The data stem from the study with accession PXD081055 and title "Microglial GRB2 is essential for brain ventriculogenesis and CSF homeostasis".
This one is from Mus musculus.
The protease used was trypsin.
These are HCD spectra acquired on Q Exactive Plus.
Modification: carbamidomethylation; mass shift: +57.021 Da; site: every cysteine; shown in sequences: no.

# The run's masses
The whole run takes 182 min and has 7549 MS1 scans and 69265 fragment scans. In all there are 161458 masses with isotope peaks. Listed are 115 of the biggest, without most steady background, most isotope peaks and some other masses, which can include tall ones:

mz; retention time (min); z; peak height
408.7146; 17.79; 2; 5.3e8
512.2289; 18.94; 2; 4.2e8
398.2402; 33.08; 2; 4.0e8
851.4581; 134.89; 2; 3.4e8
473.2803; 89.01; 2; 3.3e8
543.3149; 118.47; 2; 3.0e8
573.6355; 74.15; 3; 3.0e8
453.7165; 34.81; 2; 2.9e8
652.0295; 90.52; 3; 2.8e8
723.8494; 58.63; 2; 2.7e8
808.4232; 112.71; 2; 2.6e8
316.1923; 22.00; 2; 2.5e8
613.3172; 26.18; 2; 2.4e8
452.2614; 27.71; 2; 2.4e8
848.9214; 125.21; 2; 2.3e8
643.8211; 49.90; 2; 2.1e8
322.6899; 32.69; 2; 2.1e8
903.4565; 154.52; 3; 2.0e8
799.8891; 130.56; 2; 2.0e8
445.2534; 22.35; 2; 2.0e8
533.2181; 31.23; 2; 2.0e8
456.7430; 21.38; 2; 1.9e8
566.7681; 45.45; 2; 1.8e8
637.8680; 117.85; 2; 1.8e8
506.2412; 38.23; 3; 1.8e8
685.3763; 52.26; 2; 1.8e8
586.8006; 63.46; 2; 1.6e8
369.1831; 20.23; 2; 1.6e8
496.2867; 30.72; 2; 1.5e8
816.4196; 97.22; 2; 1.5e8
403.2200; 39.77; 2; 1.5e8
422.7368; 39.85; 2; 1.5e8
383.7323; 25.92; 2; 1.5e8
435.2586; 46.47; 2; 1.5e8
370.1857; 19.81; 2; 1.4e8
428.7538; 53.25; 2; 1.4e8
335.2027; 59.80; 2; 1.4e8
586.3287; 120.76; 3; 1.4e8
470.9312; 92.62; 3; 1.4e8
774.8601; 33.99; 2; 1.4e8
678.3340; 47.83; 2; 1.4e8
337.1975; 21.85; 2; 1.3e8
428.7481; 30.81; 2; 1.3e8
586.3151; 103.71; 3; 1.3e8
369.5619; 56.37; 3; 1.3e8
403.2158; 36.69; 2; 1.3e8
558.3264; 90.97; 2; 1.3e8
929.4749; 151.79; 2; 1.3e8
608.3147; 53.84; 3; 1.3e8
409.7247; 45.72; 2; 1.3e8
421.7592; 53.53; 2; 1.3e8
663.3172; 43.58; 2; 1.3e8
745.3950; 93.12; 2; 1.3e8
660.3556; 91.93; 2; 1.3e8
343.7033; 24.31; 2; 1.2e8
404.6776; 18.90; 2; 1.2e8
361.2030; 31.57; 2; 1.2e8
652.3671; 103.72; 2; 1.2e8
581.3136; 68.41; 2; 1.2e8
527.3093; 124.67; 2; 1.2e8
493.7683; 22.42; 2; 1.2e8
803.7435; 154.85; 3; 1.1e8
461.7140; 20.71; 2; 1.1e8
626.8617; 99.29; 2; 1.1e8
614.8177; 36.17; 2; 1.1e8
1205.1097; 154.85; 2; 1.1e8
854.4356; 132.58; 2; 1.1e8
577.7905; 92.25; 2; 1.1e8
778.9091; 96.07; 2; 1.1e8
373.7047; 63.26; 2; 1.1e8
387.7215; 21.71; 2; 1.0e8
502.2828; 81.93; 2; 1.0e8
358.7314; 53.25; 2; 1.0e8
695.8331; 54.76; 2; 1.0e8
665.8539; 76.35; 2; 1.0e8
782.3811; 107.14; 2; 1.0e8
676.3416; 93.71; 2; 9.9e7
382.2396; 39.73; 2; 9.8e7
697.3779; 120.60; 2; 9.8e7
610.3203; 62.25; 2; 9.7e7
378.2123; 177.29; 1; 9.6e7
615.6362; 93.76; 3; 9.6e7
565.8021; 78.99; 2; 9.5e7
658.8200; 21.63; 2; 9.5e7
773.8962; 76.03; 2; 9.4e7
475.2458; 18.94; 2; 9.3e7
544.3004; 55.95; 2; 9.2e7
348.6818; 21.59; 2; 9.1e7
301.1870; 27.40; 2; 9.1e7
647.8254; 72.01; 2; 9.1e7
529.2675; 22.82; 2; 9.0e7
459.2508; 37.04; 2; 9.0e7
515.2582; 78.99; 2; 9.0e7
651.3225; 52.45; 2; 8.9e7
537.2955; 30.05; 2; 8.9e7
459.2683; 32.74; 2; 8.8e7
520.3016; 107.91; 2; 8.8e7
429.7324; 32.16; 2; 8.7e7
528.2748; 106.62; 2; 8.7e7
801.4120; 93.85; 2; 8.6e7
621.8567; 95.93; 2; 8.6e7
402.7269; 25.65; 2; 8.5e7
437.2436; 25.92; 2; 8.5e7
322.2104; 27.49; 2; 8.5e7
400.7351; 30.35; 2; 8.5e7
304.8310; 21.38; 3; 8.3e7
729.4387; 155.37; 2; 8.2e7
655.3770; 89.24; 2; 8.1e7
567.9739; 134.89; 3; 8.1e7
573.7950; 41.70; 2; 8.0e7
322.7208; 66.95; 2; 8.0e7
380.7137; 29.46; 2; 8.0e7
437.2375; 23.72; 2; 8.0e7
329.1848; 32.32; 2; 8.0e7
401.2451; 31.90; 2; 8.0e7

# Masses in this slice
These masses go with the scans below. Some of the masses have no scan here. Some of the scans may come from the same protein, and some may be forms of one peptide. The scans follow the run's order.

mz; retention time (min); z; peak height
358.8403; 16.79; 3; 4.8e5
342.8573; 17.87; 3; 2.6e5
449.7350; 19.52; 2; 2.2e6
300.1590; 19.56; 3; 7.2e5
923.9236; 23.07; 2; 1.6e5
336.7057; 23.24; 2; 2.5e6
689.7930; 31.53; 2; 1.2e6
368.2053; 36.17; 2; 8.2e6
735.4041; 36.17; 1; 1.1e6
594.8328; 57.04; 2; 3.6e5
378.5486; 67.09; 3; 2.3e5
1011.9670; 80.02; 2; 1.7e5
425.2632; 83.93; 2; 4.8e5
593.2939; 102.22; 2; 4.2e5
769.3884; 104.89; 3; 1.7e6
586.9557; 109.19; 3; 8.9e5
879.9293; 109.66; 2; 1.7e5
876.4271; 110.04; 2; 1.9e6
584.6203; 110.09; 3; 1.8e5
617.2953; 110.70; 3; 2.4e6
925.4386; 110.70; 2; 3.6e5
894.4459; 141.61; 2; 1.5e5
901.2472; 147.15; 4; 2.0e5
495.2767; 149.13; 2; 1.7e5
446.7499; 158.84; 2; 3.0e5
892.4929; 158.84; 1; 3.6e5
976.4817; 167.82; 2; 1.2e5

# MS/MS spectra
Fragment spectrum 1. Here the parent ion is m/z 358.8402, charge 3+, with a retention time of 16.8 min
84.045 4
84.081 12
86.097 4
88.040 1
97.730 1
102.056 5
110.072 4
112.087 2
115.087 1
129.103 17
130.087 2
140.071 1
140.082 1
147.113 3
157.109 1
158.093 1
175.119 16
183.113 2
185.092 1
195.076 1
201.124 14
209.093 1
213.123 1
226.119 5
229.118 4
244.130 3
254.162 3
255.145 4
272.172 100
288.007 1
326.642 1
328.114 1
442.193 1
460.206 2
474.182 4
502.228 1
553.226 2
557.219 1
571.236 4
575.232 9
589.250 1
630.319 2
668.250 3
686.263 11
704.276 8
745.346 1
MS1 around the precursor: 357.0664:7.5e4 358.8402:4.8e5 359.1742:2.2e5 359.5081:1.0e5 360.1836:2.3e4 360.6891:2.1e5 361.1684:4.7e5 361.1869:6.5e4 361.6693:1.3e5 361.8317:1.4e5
Identified fragments:
ion	m/z
imm E-H2O	84.045
imm K-NH3	84.081
imm D	88.040
imm E	102.056
imm R-NH3	112.087
y1-H2O	157.109
y1-NH3	158.093
y1	175.119
a2	201.124
b2	229.118
DK internal	244.130
y2-H2O	254.162
y2-NH3	255.145
y2	272.172
DDP internal	328.114
TDKD internal	460.206
DKDD internal	474.182
y4	502.228
y5	630.319
y6	745.346
Suggested sequence: VETDKDDPR, probability 99%
Source protein: Roundabout homolog 2 (Robo2, Q7TPD3) (or a close relative)

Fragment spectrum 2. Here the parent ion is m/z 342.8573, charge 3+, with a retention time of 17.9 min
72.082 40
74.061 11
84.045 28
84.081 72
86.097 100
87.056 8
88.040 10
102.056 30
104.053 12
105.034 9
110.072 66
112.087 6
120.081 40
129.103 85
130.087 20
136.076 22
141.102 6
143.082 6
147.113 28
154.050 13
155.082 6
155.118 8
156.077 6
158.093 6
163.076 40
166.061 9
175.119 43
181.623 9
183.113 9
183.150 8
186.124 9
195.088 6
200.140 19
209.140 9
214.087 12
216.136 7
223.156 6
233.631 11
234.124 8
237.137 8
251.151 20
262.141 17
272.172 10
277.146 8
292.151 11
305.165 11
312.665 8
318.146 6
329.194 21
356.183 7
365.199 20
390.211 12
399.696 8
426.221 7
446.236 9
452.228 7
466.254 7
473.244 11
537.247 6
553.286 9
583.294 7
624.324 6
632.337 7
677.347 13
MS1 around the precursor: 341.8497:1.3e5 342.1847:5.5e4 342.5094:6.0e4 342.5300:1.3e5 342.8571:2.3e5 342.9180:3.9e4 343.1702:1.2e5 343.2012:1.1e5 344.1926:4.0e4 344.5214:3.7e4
Identified fragments:
ion	m/z
imm V	72.082
y1++	74.061
imm E-H2O	84.045
imm K-NH3	84.081
imm L/I	86.097
imm E	102.056
imm H	110.072
y1-H2O	129.103
y1-NH3	130.087
y1	147.113
y3++	181.623
a2	223.156
y4-H2O++	237.137
b2	251.151
y8+++	305.165
y6	677.347
Suggested sequence: LHVGEESKK, probability 98%
Source protein: Phosphatidylinositol 5-phosphate 4-kinase type-2 beta (Pip4k2b, Q80XI4)

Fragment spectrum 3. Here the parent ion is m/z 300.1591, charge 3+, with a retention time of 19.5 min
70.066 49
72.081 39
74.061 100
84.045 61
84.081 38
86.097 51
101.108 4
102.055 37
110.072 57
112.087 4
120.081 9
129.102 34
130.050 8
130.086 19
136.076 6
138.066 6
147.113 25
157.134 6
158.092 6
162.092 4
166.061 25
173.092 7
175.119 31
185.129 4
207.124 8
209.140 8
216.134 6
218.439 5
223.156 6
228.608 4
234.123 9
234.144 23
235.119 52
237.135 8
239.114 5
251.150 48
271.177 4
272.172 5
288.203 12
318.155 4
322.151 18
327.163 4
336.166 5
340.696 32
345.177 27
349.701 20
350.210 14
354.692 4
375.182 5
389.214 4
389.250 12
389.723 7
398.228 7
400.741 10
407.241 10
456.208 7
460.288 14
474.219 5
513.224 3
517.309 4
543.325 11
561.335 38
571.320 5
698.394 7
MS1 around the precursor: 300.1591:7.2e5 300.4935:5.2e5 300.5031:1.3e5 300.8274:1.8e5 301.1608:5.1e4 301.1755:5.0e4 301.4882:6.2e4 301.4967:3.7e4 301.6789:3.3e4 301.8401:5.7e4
Against scan 2, the neutral mass is about 128.09 Da lighter. The peaks in common include that scan's b2, y1 and y1++.
Identified fragments:
ion	m/z
imm V	72.081
y1++	74.061
imm E-H2O	84.045
imm K-NH3	84.081
imm L/I	86.097
imm K	101.108
imm E	102.055
imm H	110.072
y1-H2O	129.102
y1-NH3	130.086
y1	147.113
y3-H2O++	173.092
y2-H2O	216.134
a2	223.156
y2	234.144
b2	251.150
y3-H2O	345.177
b4	407.241
y4-H2O	474.219
Suggested sequence: LHVGEESK, probability 95%
Source protein: Phosphatidylinositol 5-phosphate 4-kinase type-2 beta (Pip4k2b, Q80XI4)

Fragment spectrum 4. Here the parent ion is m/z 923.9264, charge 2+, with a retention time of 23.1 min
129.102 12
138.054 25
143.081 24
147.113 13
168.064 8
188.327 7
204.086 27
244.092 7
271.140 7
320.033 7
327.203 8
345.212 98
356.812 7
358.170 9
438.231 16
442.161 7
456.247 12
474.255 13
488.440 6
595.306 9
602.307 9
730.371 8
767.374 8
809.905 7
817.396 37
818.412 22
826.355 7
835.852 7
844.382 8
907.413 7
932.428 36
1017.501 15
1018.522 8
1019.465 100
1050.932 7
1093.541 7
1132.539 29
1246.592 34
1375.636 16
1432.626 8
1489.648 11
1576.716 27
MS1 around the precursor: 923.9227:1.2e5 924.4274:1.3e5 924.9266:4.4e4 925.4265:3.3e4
Identified fragments:
ion	m/z
y1-H2O	129.102
b2	143.081
y1	147.113
NE internal	244.092
b3	271.140
y3-H2O	327.203
y3	345.212
b4	358.170
y4-H2O	456.247
y4	474.255
y5	602.307
y6	730.371
y7	817.396
y15-NH3++	844.382
y8	932.428
y9	1019.465
y10	1132.539
y11	1246.592
y12	1375.636
y13	1489.648
y14	1576.716
Suggested sequence: AAQSNENLSDSQQEPTK, probability 99%
Source protein: YLP motif-containing protein 1 (Ylpm1, D3YWX2)

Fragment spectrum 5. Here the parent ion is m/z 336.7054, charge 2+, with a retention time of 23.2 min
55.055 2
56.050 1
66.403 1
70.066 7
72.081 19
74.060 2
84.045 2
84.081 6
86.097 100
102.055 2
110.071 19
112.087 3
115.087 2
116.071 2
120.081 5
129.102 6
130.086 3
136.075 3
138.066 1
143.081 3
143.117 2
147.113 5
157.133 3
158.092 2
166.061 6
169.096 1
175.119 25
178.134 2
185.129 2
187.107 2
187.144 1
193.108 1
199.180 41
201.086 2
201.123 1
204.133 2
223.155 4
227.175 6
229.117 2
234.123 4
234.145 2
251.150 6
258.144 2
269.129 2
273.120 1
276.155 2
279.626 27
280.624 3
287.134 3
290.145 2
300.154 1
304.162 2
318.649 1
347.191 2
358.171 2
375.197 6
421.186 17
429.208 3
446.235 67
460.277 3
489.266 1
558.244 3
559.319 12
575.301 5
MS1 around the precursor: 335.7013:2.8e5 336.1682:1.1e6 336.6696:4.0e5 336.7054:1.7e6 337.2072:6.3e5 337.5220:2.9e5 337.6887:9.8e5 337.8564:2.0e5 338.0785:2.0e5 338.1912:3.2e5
Identified fragments: nothing assigned
Suggested sequence: none found

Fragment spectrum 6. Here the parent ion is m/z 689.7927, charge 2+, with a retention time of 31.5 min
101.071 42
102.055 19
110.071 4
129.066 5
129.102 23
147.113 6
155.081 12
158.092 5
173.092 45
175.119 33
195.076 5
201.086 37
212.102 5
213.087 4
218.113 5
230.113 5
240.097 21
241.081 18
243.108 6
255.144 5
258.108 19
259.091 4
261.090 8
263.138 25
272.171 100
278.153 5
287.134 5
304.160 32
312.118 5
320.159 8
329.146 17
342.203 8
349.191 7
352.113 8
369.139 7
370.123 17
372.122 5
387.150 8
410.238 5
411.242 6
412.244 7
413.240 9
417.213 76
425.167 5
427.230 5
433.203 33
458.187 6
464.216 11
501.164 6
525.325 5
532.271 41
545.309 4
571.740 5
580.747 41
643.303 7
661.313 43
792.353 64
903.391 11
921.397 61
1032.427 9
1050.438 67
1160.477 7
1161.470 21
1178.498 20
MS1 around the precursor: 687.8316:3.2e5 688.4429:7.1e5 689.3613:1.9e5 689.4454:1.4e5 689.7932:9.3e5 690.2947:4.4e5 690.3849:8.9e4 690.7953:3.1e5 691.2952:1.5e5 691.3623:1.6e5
Identified fragments:
ion	m/z
imm Q	101.071
imm E	102.055
y1-NH3	158.092
a2	173.092
y1	175.119
b2	201.086
EQ-CO internal	230.113
EQ-H2O internal	240.097
EE-H2O internal	241.081
EQ internal	258.108
EE internal	259.091
EM internal	261.090
y2-NH3	287.134
y2	304.160
b3-NH3	312.118
b3	329.146
EQE-H2O internal	369.139
EQE internal	387.150
y3	433.203
b4	458.187
y4	532.271
y9-H2O++	580.747
y5-H2O	643.303
y5	661.313
y6	792.353
y7-H2O	903.391
y7	921.397
y8-H2O	1032.427
y8	1050.438
y9-H2O	1160.477
y9-NH3	1161.470
y9	1178.498
Suggested sequence: AEQEEMEVEER, probability 99%
Source protein: Phosphatidylinositol 5-phosphate 4-kinase type-2 beta (Pip4k2b, Q80XI4)

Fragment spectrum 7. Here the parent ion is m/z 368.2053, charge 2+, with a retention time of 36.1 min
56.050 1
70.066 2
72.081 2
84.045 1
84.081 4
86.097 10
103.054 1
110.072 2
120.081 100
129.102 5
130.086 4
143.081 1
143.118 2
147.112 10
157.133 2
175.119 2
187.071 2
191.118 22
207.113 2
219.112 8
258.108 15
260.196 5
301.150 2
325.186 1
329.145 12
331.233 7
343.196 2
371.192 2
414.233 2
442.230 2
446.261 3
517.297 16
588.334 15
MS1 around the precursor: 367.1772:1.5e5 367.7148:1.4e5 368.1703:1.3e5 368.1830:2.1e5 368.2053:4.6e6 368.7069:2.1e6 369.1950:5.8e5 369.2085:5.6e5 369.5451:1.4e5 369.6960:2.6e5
Identified fragments:
ion	m/z
imm K-NH3	84.081
imm L/I	86.097
imm F	120.081
y1-H2O	129.102
y1-NH3	130.086
AA internal	143.081
y1	147.112
AD internal	187.071
a2	191.118
b2	219.112
AAD internal	258.108
y2	260.196
AADA internal	329.145
y3	331.233
ADAI internal	371.192
y4	446.261
y5	517.297
y6	588.334
Suggested sequence: FAADAIK, probability 99%
Source protein: Transaldolase (Taldo1, Q93092)

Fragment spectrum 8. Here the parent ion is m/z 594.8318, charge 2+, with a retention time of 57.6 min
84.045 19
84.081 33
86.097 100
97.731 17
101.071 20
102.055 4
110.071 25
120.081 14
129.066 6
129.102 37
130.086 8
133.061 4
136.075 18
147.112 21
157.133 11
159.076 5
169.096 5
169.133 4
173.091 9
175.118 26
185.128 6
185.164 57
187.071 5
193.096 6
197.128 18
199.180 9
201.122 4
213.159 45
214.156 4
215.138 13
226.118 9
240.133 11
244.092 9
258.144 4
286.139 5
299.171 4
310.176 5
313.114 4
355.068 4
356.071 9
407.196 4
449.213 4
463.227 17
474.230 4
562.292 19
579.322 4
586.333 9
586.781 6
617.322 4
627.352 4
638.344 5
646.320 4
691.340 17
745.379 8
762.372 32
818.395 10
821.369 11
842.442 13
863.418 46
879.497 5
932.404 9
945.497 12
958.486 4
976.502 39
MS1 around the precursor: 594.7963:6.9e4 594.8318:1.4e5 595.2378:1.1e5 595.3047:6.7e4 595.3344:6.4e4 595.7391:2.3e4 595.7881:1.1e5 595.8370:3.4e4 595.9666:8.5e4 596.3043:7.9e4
Identified fragments:
ion	m/z
imm E-H2O	84.045
imm L/I	86.097
imm E	102.055
TA internal	173.091
y1	175.118
a2	185.164
LT-H2O internal	197.128
b2	213.159
LT internal	215.138
y5	463.227
y6	562.292
y7	691.340
y8	762.372
y9	863.418
y10-H2O	958.486
y10	976.502
Suggested sequence: VILTAEVSGGSR, probability 99%
Source protein: Sortilin (Sort1, Q6PHU5)

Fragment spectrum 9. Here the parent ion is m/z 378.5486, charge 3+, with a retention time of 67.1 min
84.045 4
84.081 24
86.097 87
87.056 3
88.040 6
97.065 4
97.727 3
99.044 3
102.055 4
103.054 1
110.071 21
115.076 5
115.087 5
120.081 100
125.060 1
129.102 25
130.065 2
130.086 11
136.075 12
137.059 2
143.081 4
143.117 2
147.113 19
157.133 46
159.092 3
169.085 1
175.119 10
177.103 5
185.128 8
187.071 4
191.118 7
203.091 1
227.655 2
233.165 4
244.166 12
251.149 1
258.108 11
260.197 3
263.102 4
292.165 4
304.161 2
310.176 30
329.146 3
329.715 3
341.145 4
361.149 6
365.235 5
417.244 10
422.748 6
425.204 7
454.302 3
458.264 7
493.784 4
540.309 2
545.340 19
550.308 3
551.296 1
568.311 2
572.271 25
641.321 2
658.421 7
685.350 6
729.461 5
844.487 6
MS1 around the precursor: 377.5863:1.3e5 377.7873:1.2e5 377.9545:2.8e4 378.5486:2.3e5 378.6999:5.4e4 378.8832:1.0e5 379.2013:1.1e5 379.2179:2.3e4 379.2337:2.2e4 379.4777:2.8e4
Against scan 7, the neutral mass is about 398.23 Da heavier. Shifted by that mass: that scan's y1 to 545.340 (y4 here), y2 to 658.421 (y5 here), y3 to 729.461 (y6 here), y4 to 844.487 (y7 here).
Identified fragments:
ion	m/z
imm E-H2O	84.045
imm K-NH3	84.081
imm L/I	86.097
imm D	88.040
imm E	102.055
AA-CO internal	115.087
imm F	120.081
AA internal	143.081
AI-CO internal	157.133
y1	175.119
AI internal	185.128
AD internal	187.071
a2	191.118
AAD internal	258.108
y2	304.161
AADA internal	329.146
y5++	329.715
y6++	365.235
y3	417.244
y7++	422.748
y8++	458.264
y9++	493.784
y4	545.340
y5	658.421
y6	729.461
y7	844.487
Suggested sequence: FAADAIKLER, probability 99%
Source protein: Transaldolase (Taldo1, Q93092)

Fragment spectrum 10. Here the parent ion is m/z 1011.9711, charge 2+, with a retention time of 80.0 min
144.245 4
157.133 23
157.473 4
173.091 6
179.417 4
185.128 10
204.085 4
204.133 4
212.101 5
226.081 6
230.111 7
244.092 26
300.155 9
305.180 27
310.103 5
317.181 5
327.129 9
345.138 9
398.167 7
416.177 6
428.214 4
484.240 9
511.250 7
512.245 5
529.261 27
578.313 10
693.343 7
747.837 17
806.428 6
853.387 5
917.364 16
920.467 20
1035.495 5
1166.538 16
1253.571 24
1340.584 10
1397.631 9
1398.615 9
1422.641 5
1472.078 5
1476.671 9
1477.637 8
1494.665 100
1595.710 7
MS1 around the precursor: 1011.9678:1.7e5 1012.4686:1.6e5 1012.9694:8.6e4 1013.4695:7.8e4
Identified fragments:
ion	m/z
a2	157.133
b2	185.128
y2	204.133
QT-H2O internal	212.101
QT internal	230.111
DQ internal	244.092
b3	300.155
y3	305.180
DQT-H2O internal	327.129
DQT internal	345.138
b4	428.214
b5-H2O	511.250
b5	529.261
y6	578.313
y7	693.343
y15++	747.837
y8	806.428
y17-H2O++	853.387
y9	920.467
y10	1035.495
y11	1166.538
y12	1253.571
y13	1340.584
y14	1397.631
y15-H2O	1476.671
y15-NH3	1477.637
y15	1494.665
y16	1595.710
Suggested sequence: ALDQTPGSSMDNLDSSVTGK, probability 99%
Source protein: Roundabout homolog 2 (Robo2, Q7TPD3)

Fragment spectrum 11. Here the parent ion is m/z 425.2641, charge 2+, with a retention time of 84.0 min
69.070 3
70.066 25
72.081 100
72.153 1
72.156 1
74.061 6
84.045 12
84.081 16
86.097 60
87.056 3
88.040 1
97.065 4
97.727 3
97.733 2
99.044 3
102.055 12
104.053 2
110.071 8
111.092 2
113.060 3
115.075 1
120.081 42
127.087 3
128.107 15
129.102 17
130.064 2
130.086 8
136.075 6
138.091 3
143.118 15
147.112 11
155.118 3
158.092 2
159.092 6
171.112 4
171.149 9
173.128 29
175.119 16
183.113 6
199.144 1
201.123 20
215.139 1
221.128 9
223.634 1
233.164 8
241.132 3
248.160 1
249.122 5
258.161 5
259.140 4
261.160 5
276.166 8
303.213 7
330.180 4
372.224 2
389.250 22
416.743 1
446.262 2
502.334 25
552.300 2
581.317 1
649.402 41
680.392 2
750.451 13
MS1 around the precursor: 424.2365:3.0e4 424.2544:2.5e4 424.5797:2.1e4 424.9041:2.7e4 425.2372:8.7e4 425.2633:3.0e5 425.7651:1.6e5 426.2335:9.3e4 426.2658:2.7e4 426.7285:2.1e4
Identified fragments:
ion	m/z
imm V	72.081
imm T	74.061
imm L/I	86.097
imm F	120.081
y1-NH3	158.092
a2	173.128
y1	175.119
b2-H2O	183.113
b2	201.123
IT internal	215.139
TF-CO internal	221.128
FL-CO internal	233.164
TF internal	249.122
y2-NH3	259.140
FL internal	261.160
y2	276.166
b3-H2O	330.180
y3-NH3	372.224
y3	389.250
y4	502.334
y5	649.402
y6	750.451
Suggested sequence: VTFLITR, probability 99%
Source protein: CAAX box 1 homolog A (Human) (Rtl8b, Q9D1F0)

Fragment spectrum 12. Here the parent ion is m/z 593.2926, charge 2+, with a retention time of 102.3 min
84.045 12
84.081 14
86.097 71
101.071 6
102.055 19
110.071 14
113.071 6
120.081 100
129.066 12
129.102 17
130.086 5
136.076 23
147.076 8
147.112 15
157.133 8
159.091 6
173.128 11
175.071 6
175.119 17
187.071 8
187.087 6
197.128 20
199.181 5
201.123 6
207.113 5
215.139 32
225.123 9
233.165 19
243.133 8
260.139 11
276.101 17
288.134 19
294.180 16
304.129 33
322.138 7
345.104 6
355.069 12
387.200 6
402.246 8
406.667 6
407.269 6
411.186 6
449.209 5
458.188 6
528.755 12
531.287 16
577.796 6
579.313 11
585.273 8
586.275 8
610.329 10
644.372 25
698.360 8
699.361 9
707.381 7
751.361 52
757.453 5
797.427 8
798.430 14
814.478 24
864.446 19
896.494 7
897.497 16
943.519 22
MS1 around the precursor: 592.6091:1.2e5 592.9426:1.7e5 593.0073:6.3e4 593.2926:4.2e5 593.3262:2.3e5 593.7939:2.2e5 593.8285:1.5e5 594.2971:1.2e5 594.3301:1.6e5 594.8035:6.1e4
Identified fragments:
ion	m/z
imm K-NH3	84.081
imm L/I	86.097
imm F	120.081
y1-H2O	129.102
y1-NH3	130.086
a2	147.076
y1	147.112
b2	175.071
y2	294.180
b3-H2O	304.129
b3	322.138
GDGD internal	345.104
y3	407.269
y5	579.313
y7	751.361
y8	864.446
Suggested sequence: SSFIGDGDIFK, probability 99%
Source protein: Adhesion G protein-coupled receptor B1 (Adgrb1, Q3UHD1)
Likely interfering peptide: EIEGLLENIR, charge 2, m/z 593.33; its peaks: y1 175.119, b2 243.133, y3 402.246, y4 531.287, y5 644.372, y6 757.453, y7 814.478, y8 943.519

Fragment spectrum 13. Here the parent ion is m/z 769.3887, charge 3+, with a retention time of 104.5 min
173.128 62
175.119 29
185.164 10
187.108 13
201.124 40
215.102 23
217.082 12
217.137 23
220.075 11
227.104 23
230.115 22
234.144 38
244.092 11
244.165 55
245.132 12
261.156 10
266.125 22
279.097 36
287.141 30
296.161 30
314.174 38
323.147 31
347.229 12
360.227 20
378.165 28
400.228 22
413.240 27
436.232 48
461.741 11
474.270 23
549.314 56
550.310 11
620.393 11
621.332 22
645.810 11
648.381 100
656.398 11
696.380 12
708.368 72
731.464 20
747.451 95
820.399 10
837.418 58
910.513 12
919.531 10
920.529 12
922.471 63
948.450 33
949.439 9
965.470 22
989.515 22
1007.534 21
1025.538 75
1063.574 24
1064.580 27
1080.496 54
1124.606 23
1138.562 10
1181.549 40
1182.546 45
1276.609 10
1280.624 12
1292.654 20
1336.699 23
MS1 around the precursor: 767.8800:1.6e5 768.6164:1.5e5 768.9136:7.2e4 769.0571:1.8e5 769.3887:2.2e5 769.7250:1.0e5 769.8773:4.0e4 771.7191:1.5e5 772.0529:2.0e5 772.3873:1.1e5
Identified fragments: nothing assigned
Suggested sequence: no peptide assigned
A peptide near this m/z would explain some peaks: GAHGIIVVYDVTDQESFNNVK, charge 3, m/z 769.05; its peaks: b3 266.125, b4 323.147, y3 360.227, b5 436.232, y4 474.270, b6 549.314, y5 621.332, b7 648.381, y6 708.368, b8 747.451, b9 910.513, y8 965.470, b10 1025.538, y9 1080.496, b11 1124.606, y10 1181.549

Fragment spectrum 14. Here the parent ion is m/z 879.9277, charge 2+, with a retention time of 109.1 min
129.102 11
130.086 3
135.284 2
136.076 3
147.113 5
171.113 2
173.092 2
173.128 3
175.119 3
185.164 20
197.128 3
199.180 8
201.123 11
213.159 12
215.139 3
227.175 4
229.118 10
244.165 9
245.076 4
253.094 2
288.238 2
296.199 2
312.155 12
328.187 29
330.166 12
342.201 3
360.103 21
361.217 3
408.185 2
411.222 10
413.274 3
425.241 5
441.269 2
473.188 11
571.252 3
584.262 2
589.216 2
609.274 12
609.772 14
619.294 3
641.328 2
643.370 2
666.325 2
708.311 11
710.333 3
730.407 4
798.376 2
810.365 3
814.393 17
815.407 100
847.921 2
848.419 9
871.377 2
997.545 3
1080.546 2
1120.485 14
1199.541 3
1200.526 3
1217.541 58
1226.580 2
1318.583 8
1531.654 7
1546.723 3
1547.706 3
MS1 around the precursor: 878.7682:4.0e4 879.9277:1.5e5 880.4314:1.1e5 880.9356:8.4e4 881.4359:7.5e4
Identified fragments:
ion	m/z
y1-H2O	129.102
y1-NH3	130.086
imm Y	136.076
y1	147.113
a2	185.164
b2	213.159
DLT-H2O internal	312.155
b3	328.187
DLT internal	330.166
IDL internal	342.201
y3	408.185
a4	413.274
b4	441.269
y4	571.252
y9++	609.274
y9++ iso1	609.772
y5	708.311
y8	1120.485
y9	1217.541
y10	1318.583
Suggested sequence: VIDLTPPWEHYCTK, probability 99%
Source protein: Auxilin (Dnajc6, Q80TZ3)

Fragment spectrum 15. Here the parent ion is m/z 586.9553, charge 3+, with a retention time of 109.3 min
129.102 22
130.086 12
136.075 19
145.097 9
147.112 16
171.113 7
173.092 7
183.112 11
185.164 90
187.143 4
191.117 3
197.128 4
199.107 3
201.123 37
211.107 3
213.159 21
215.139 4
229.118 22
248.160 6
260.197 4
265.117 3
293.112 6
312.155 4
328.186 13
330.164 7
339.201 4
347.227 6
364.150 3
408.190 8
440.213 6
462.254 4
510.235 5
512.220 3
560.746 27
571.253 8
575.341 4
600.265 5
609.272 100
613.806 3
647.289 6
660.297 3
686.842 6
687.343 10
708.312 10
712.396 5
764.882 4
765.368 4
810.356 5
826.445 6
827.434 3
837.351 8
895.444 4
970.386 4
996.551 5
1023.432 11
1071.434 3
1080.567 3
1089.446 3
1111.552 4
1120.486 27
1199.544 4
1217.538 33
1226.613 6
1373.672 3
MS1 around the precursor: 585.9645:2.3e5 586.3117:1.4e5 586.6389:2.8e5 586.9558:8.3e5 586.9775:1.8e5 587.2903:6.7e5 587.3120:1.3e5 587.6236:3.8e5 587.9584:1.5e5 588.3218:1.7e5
Same neutral mass as scan 14, in a different charge state and at about the same time. Shared peaks include scan 14's b3, y1, y3, y4, y5, y8, y9 and y9++.
Identified fragments:
ion	m/z
y1-H2O	129.102
y1-NH3	130.086
imm Y	136.075
y1	147.112
TP-CO internal	171.113
a2	185.164
LT-CO internal	187.143
LT-H2O internal	197.128
TP internal	199.107
ID-CO internal	201.123
b2	213.159
LT internal	215.139
ID internal	229.118
y2	248.160
DLT-H2O internal	312.155
b3	328.186
DLT internal	330.164
y3	408.190
PPWE internal	510.235
y7++	512.220
y8++	560.746
y4	571.253
y9-H2O++	600.265
y9++	609.272
PPWEH internal	647.289
y5	708.312
PPWEHY internal	810.356
y6	837.351
y7	1023.432
y8	1120.486
y9	1217.538
Suggested sequence: VIDLTPPWEHYCTK, probability 99%
Source protein: Auxilin (Dnajc6, Q80TZ3)
Likely interfering peptide: VITAFNDGLNHLDSLK, charge 3, m/z 586.31; its peaks: y2 260.197, y3 347.227, y4 462.254, y5 575.341, y6 712.396, y7 826.445, y9 996.551

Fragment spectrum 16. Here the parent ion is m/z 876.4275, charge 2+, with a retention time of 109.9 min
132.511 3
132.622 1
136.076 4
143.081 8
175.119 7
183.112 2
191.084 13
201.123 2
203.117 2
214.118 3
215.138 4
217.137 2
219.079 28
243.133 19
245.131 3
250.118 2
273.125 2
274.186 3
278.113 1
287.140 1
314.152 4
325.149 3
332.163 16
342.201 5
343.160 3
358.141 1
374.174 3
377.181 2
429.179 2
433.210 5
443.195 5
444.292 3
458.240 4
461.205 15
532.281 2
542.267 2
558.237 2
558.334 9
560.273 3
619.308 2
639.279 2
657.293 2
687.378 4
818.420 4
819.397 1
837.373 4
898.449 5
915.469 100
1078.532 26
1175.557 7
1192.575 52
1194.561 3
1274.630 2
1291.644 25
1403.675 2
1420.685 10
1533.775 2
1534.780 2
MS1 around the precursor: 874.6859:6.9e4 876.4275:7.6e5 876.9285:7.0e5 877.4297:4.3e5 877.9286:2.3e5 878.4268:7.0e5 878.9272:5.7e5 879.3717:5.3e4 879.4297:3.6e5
Identified fragments:
ion	m/z
imm Y	136.076
y1	175.119
a2	191.084
VN internal	214.118
LE-CO internal	215.138
ML-CO internal	217.137
b2	219.079
LE internal	243.133
ML internal	245.131
NY-CO internal	250.118
y2	274.186
NY internal	278.113
b3-H2O	314.152
EVN-H2O internal	325.149
b3	332.163
LEV internal	342.201
EVN internal	343.160
PME internal	358.141
MLE internal	374.174
VNY internal	377.181
a4	433.210
b4-H2O	443.195
y4	444.292
y8++	458.240
b4	461.205
a5	532.281
b5-H2O	542.267
y5	558.334
b5	560.273
b6-NH3	657.293
y6	687.378
y7	818.420
b7	837.373
y8-NH3	898.449
y8	915.469
y9	1078.532
y10-NH3	1175.557
y10	1192.575
y11	1291.644
y12	1420.685
y13	1533.775
y13 iso1	1534.780
Suggested sequence: SMLEVNYPMENGIVR, probability 99%
Source protein: Actin-related protein 2 (Actr2, P61161)

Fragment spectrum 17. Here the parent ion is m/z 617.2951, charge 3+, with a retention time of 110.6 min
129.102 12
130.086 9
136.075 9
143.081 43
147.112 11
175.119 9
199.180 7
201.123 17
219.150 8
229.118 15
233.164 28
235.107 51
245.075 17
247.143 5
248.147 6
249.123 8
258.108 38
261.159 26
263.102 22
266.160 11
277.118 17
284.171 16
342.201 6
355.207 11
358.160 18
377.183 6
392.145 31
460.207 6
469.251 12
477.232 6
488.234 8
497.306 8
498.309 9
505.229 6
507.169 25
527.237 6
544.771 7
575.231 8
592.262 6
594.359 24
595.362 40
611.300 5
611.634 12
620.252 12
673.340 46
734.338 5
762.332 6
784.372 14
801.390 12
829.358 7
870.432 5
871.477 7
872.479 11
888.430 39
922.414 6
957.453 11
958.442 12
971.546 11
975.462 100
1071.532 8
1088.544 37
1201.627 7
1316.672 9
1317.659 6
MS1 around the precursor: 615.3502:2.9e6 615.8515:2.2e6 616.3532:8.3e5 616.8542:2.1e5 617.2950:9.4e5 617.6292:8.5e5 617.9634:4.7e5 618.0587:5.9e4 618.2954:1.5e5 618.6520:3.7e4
Identified fragments:
ion	m/z
y1-H2O	129.102
y1-NH3	130.086
b2	143.081
y1	147.112
LS internal	201.123
DL internal	229.118
DF-CO internal	235.107
ED internal	245.075
FE-CO internal	249.123
b3	258.108
DF internal	263.102
y2-H2O	266.160
FE internal	277.118
y2	284.171
DLL internal	342.201
y3	355.207
EDL internal	358.160
DFE internal	392.145
y4	469.251
y9++	488.234
FEDL internal	505.229
DFED internal	507.169
y10++	544.771
y6	673.340
a7	734.338
b7	762.332
y7-NH3	784.372
y8	888.430
y9-H2O	957.453
y9-NH3	958.442
y9	975.462
y10	1088.544
y11	1201.627
Suggested sequence: AADFEDLLSSQGFNAHK, probability 99%
Source protein: Auxilin (Dnajc6, Q80TZ3)

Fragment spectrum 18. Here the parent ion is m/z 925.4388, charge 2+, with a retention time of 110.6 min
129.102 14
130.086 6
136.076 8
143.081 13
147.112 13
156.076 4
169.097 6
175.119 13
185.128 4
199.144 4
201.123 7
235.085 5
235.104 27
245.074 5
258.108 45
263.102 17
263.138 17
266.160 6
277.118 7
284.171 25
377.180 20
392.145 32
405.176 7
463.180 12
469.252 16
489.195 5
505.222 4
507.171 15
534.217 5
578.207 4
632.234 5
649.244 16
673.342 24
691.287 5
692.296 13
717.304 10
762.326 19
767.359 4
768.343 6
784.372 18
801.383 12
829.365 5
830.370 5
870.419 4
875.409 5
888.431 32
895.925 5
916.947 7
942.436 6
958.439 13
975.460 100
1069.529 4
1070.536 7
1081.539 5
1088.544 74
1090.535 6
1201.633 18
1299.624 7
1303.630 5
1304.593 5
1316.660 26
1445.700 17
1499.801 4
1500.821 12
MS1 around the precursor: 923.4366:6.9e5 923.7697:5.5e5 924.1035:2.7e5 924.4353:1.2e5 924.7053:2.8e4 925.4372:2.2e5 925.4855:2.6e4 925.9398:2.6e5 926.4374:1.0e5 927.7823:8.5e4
The same neutral mass as scan 17, in a different charge state and at about the same time. Recurring here: scan 17's y1, y2, y4, y6, y8, y9, y10 and y11.
Identified fragments:
ion	m/z
y1-H2O	129.102
y1-NH3	130.086
b2	143.081
y1	147.112
LS internal	201.123
ED internal	245.074
b3	258.108
DF internal	263.102
y2-H2O	266.160
FE internal	277.118
y2	284.171
a4	377.180
DFE internal	392.145
b4	405.176
ADFE internal	463.180
y4	469.252
DFED internal	507.171
b5	534.217
b6	649.244
y6	673.342
b7	762.326
y7-NH3	784.372
y8-H2O	870.419
b8	875.409
y8	888.431
y9-NH3	958.439
y9	975.460
y10-H2O	1070.536
y10	1088.544
y11	1201.633
y12-NH3	1299.624
y12	1316.660
y13	1445.700
Suggested sequence: AADFEDLLSSQGFNAHK, probability 99%
Source protein: Auxilin (Dnajc6, Q80TZ3)

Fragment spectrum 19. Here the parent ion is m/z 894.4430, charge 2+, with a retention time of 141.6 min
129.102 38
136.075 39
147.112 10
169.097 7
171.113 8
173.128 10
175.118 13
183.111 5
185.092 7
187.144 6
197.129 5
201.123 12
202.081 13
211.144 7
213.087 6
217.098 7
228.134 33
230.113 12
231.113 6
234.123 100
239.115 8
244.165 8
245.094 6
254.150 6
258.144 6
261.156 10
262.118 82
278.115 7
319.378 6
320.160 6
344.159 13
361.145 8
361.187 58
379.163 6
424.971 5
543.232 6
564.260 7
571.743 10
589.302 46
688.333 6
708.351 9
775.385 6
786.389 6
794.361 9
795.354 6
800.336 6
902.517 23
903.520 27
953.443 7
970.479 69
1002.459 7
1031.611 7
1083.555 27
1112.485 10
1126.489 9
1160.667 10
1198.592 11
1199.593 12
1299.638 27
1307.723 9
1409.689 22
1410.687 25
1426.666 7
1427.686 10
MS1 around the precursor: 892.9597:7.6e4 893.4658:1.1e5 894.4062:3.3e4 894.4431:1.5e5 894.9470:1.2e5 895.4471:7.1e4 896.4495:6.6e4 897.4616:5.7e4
Identified fragments:
ion	m/z
LP internal	211.144
VQ internal	228.134
QT internal	230.113
a2	234.123
b2-NH3	245.094
b2	262.118
y2	278.115
b3-NH3	344.159
b3	361.187
y3	379.163
y5	589.302
y6-H2O	708.351
y8-NH3	953.443
y8	970.479
y9	1083.555
y10	1198.592
b10	1199.593
y11	1299.638
y12-H2O	1409.689
y12-NH3	1410.687
y12	1427.686
Suggested sequence: NFVQTDLPFHPLTQM, probability 99%
Source protein: Sortilin (Sort1, Q6PHU5)

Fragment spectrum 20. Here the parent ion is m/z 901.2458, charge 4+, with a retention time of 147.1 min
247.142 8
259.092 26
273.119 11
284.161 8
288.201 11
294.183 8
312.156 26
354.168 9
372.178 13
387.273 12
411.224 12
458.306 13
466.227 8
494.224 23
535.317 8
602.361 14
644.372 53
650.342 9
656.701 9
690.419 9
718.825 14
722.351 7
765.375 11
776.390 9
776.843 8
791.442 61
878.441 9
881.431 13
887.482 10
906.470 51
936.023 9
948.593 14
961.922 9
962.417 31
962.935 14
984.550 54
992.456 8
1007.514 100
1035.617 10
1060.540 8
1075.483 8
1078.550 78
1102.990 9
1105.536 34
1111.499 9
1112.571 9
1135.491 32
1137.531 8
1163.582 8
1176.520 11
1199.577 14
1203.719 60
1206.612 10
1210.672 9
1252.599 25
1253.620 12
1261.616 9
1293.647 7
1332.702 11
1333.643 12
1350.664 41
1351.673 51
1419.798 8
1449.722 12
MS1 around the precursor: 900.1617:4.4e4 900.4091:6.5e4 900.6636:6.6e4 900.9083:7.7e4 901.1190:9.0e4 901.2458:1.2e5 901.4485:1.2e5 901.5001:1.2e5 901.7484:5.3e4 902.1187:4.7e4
Identified fragments:
ion	m/z
y2	288.201
PDV internal	312.156
y3	387.273
PDVV internal	411.224
b5-NH3	494.224
y11++	602.361
y19+++	656.701
y17++	887.482
y18++	936.023
y8	948.593
y19++	984.550
y9	1035.617
b11-H2O	1163.582
y11	1203.719
y23++	1210.672
b12-NH3	1261.616
y13	1419.798
Suggested sequence: QAPDVVLDTLEPLKNPPGPISSEPASPLHTIVIR picked at isotope +1, probability 80% / Q(deam)APDVVLDTLEPLKNPPGPISSEPASPLHTIVIR, probability 5% / anything else, probability 15%
Deamidation and a 13C precursor both add about 1 Da.
Source protein: SLIT-ROBO Rho GTPase-activating protein 3 (Srgap3, Q812A2)

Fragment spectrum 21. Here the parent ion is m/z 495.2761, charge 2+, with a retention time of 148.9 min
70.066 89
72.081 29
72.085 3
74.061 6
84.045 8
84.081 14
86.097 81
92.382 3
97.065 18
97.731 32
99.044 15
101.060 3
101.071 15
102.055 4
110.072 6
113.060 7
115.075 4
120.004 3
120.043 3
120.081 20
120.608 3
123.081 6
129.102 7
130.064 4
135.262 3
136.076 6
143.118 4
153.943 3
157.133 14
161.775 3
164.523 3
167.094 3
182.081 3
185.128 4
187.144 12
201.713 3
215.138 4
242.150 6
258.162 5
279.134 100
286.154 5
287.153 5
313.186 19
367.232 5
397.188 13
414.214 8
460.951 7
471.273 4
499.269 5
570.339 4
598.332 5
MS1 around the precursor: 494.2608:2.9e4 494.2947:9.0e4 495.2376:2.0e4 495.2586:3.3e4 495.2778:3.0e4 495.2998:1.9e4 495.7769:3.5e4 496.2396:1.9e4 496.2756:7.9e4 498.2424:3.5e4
Identified fragments:
ion	m/z
imm P	70.066
imm V	72.081
imm Q-NH3	84.045
imm L/I	86.097
imm Q	101.071
imm Y	136.076
a2	157.133
y1	182.081
b2	185.128
LQ internal	242.150
WV-CO internal	258.162
y2	279.134
WV internal	286.154
b3	313.186
QWV internal	414.214
a4	471.273
b4	499.269
a5	570.339
b5	598.332
Suggested sequence: ALQWVIPY, probability 98%
Source protein: CAAX box 1 homolog A (Human) (Rtl8b, Q9D1F0)

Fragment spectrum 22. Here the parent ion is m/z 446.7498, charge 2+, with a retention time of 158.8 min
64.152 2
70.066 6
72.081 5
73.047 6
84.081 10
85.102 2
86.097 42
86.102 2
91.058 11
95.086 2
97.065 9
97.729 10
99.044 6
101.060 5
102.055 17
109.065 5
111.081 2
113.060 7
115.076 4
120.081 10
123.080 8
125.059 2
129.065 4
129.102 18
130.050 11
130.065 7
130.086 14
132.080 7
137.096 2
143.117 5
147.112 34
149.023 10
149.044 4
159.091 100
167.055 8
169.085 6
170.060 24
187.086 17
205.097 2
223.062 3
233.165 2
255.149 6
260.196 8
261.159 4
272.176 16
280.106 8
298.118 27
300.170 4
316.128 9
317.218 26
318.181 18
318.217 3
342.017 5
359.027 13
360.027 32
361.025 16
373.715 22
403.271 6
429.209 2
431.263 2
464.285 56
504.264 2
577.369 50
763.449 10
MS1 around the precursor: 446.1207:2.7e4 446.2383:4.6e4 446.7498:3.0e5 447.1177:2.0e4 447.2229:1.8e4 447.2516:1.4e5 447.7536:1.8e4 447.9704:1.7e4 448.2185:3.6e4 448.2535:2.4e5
Identified fragments:
ion	m/z
imm K-NH3	84.081
imm L/I	86.097
a1	102.055
imm F	120.081
y1-H2O	129.102
b1	130.050
y1-NH3	130.086
y1	147.112
imm W	159.091
FG internal	205.097
LF-CO internal	233.165
y2	260.196
LF internal	261.159
WL-CO internal	272.176
b2-H2O	298.118
WL internal	300.170
b2	316.128
y3	317.218
LFG internal	318.181
y6-NH3++	373.715
b3	429.209
LFGI internal	431.263
y4	464.285
y5	577.369
y6	763.449
Suggested sequence: (ac)-SWLFGIK, probability 99%
Source protein: ATPase family AAA domain-containing protein 3A (Atad3a, Q925I1)

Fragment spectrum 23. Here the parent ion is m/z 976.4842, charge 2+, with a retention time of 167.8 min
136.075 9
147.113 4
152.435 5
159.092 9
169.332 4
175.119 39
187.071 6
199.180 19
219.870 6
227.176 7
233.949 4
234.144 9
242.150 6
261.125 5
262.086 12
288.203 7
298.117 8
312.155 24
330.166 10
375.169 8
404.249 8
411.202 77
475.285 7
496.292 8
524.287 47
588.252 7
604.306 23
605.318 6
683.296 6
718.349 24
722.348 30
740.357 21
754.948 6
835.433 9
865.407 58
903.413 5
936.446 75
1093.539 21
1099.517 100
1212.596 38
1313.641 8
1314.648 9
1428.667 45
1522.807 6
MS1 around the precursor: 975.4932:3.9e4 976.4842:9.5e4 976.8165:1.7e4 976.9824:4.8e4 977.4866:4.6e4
Identified fragments:
ion	m/z
imm Y	136.075
imm W	159.092
y1	175.119
LI-CO internal	199.180
LI internal	227.176
b2	298.117
IDT-H2O internal	312.155
IDT internal	330.166
b3	411.202
a4	496.292
b4	524.287
y6	604.306
y7	718.349
b6-H2O	722.348
b6	740.357
b7-H2O	835.433
y8	865.407
y9	936.446
y10	1099.517
y11	1212.596
y12	1313.641
y12 iso1	1314.648
y13	1428.667
Suggested sequence: (pyro)-QWLIDTLYAFNSGAVDR, probability 99%
Source protein: 26S proteasome non-ATPase regulatory subunit 13 (Psmd13, Q9WVJ2)

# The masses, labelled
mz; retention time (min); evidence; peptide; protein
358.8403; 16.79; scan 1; VETDKDDPR; Robo2 (or a close relative)
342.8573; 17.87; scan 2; LHVGEESKK; Pip4k2b
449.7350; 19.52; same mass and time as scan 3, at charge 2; LHVGEESK; Pip4k2b
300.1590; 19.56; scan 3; LHVGEESK; Pip4k2b
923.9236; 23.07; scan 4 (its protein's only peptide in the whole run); AAQSNENLSDSQQEPTK; Ylpm1 (rests on one peptide)
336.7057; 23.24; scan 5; unknown; -
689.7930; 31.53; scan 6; AEQEEMEVEER; Pip4k2b
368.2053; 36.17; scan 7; FAADAIK; Taldo1
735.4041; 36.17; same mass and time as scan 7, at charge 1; FAADAIK; Taldo1
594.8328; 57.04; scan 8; VILTAEVSGGSR; Sort1
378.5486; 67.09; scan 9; FAADAIKLER; Taldo1
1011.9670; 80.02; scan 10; ALDQTPGSSMDNLDSSVTGK; Robo2
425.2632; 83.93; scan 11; VTFLITR; Rtl8b
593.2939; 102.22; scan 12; SSFIGDGDIFK; Adgrb1
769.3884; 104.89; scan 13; unknown; -
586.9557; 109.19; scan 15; VIDLTPPWEHYCTK; Dnajc6
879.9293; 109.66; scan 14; VIDLTPPWEHYCTK; Dnajc6
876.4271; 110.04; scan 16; SMLEVNYPMENGIVR; Actr2
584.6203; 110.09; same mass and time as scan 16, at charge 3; SMLEVNYPMENGIVR; Actr2
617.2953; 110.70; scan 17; AADFEDLLSSQGFNAHK; Dnajc6
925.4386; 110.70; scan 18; AADFEDLLSSQGFNAHK; Dnajc6
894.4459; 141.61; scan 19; NFVQTDLPFHPLTQM; Sort1
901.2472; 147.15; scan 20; QAPDVVLDTLEPLKNPPGPISSEPASPLHTIVIR picked at isotope +1 (uncertain); Srgap3
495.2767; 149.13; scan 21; ALQWVIPY; Rtl8b
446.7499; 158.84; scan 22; (ac)-SWLFGIK; Atad3a
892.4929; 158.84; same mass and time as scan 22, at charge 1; (ac)-SWLFGIK; Atad3a
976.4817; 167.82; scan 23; (pyro)-QWLIDTLYAFNSGAVDR; Psmd13

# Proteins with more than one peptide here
- Scans 1 and 10: 2 peptides of Roundabout homolog 2 (Robo2, Q7TPD3). These scans cover residues 71-79 and 1239-1258 of its 1470 residues. 1 of the peptides could also come from a close relative.
- Scans 2, 3 and 6: 3 peptides of Phosphatidylinositol 5-phosphate 4-kinase type-2 beta (Pip4k2b, Q80XI4). These scans cover residues 250-258 and 291-301 of its 416 residues.
- Scans 7 and 9: 2 peptides of Transaldolase (Taldo1, Q93092). These scans cover residues 315-324 of its 337 residues.
- Scans 8 and 19: 2 peptides of Sortilin (Sort1, Q6PHU5). These scans cover residues 180-191 and 204-218 of its 825 residues.
- Scans 11 and 21: 2 peptides of CAAX box 1 homolog A (Human) (Rtl8b, Q9D1F0). These scans cover residues 65-71 and 76-83 of its 113 residues.
- Scans 14, 15, 17 and 18: 2 peptides of Auxilin (Dnajc6, Q80TZ3). These scans cover residues 396-409 and 804-820 of its 938 residues.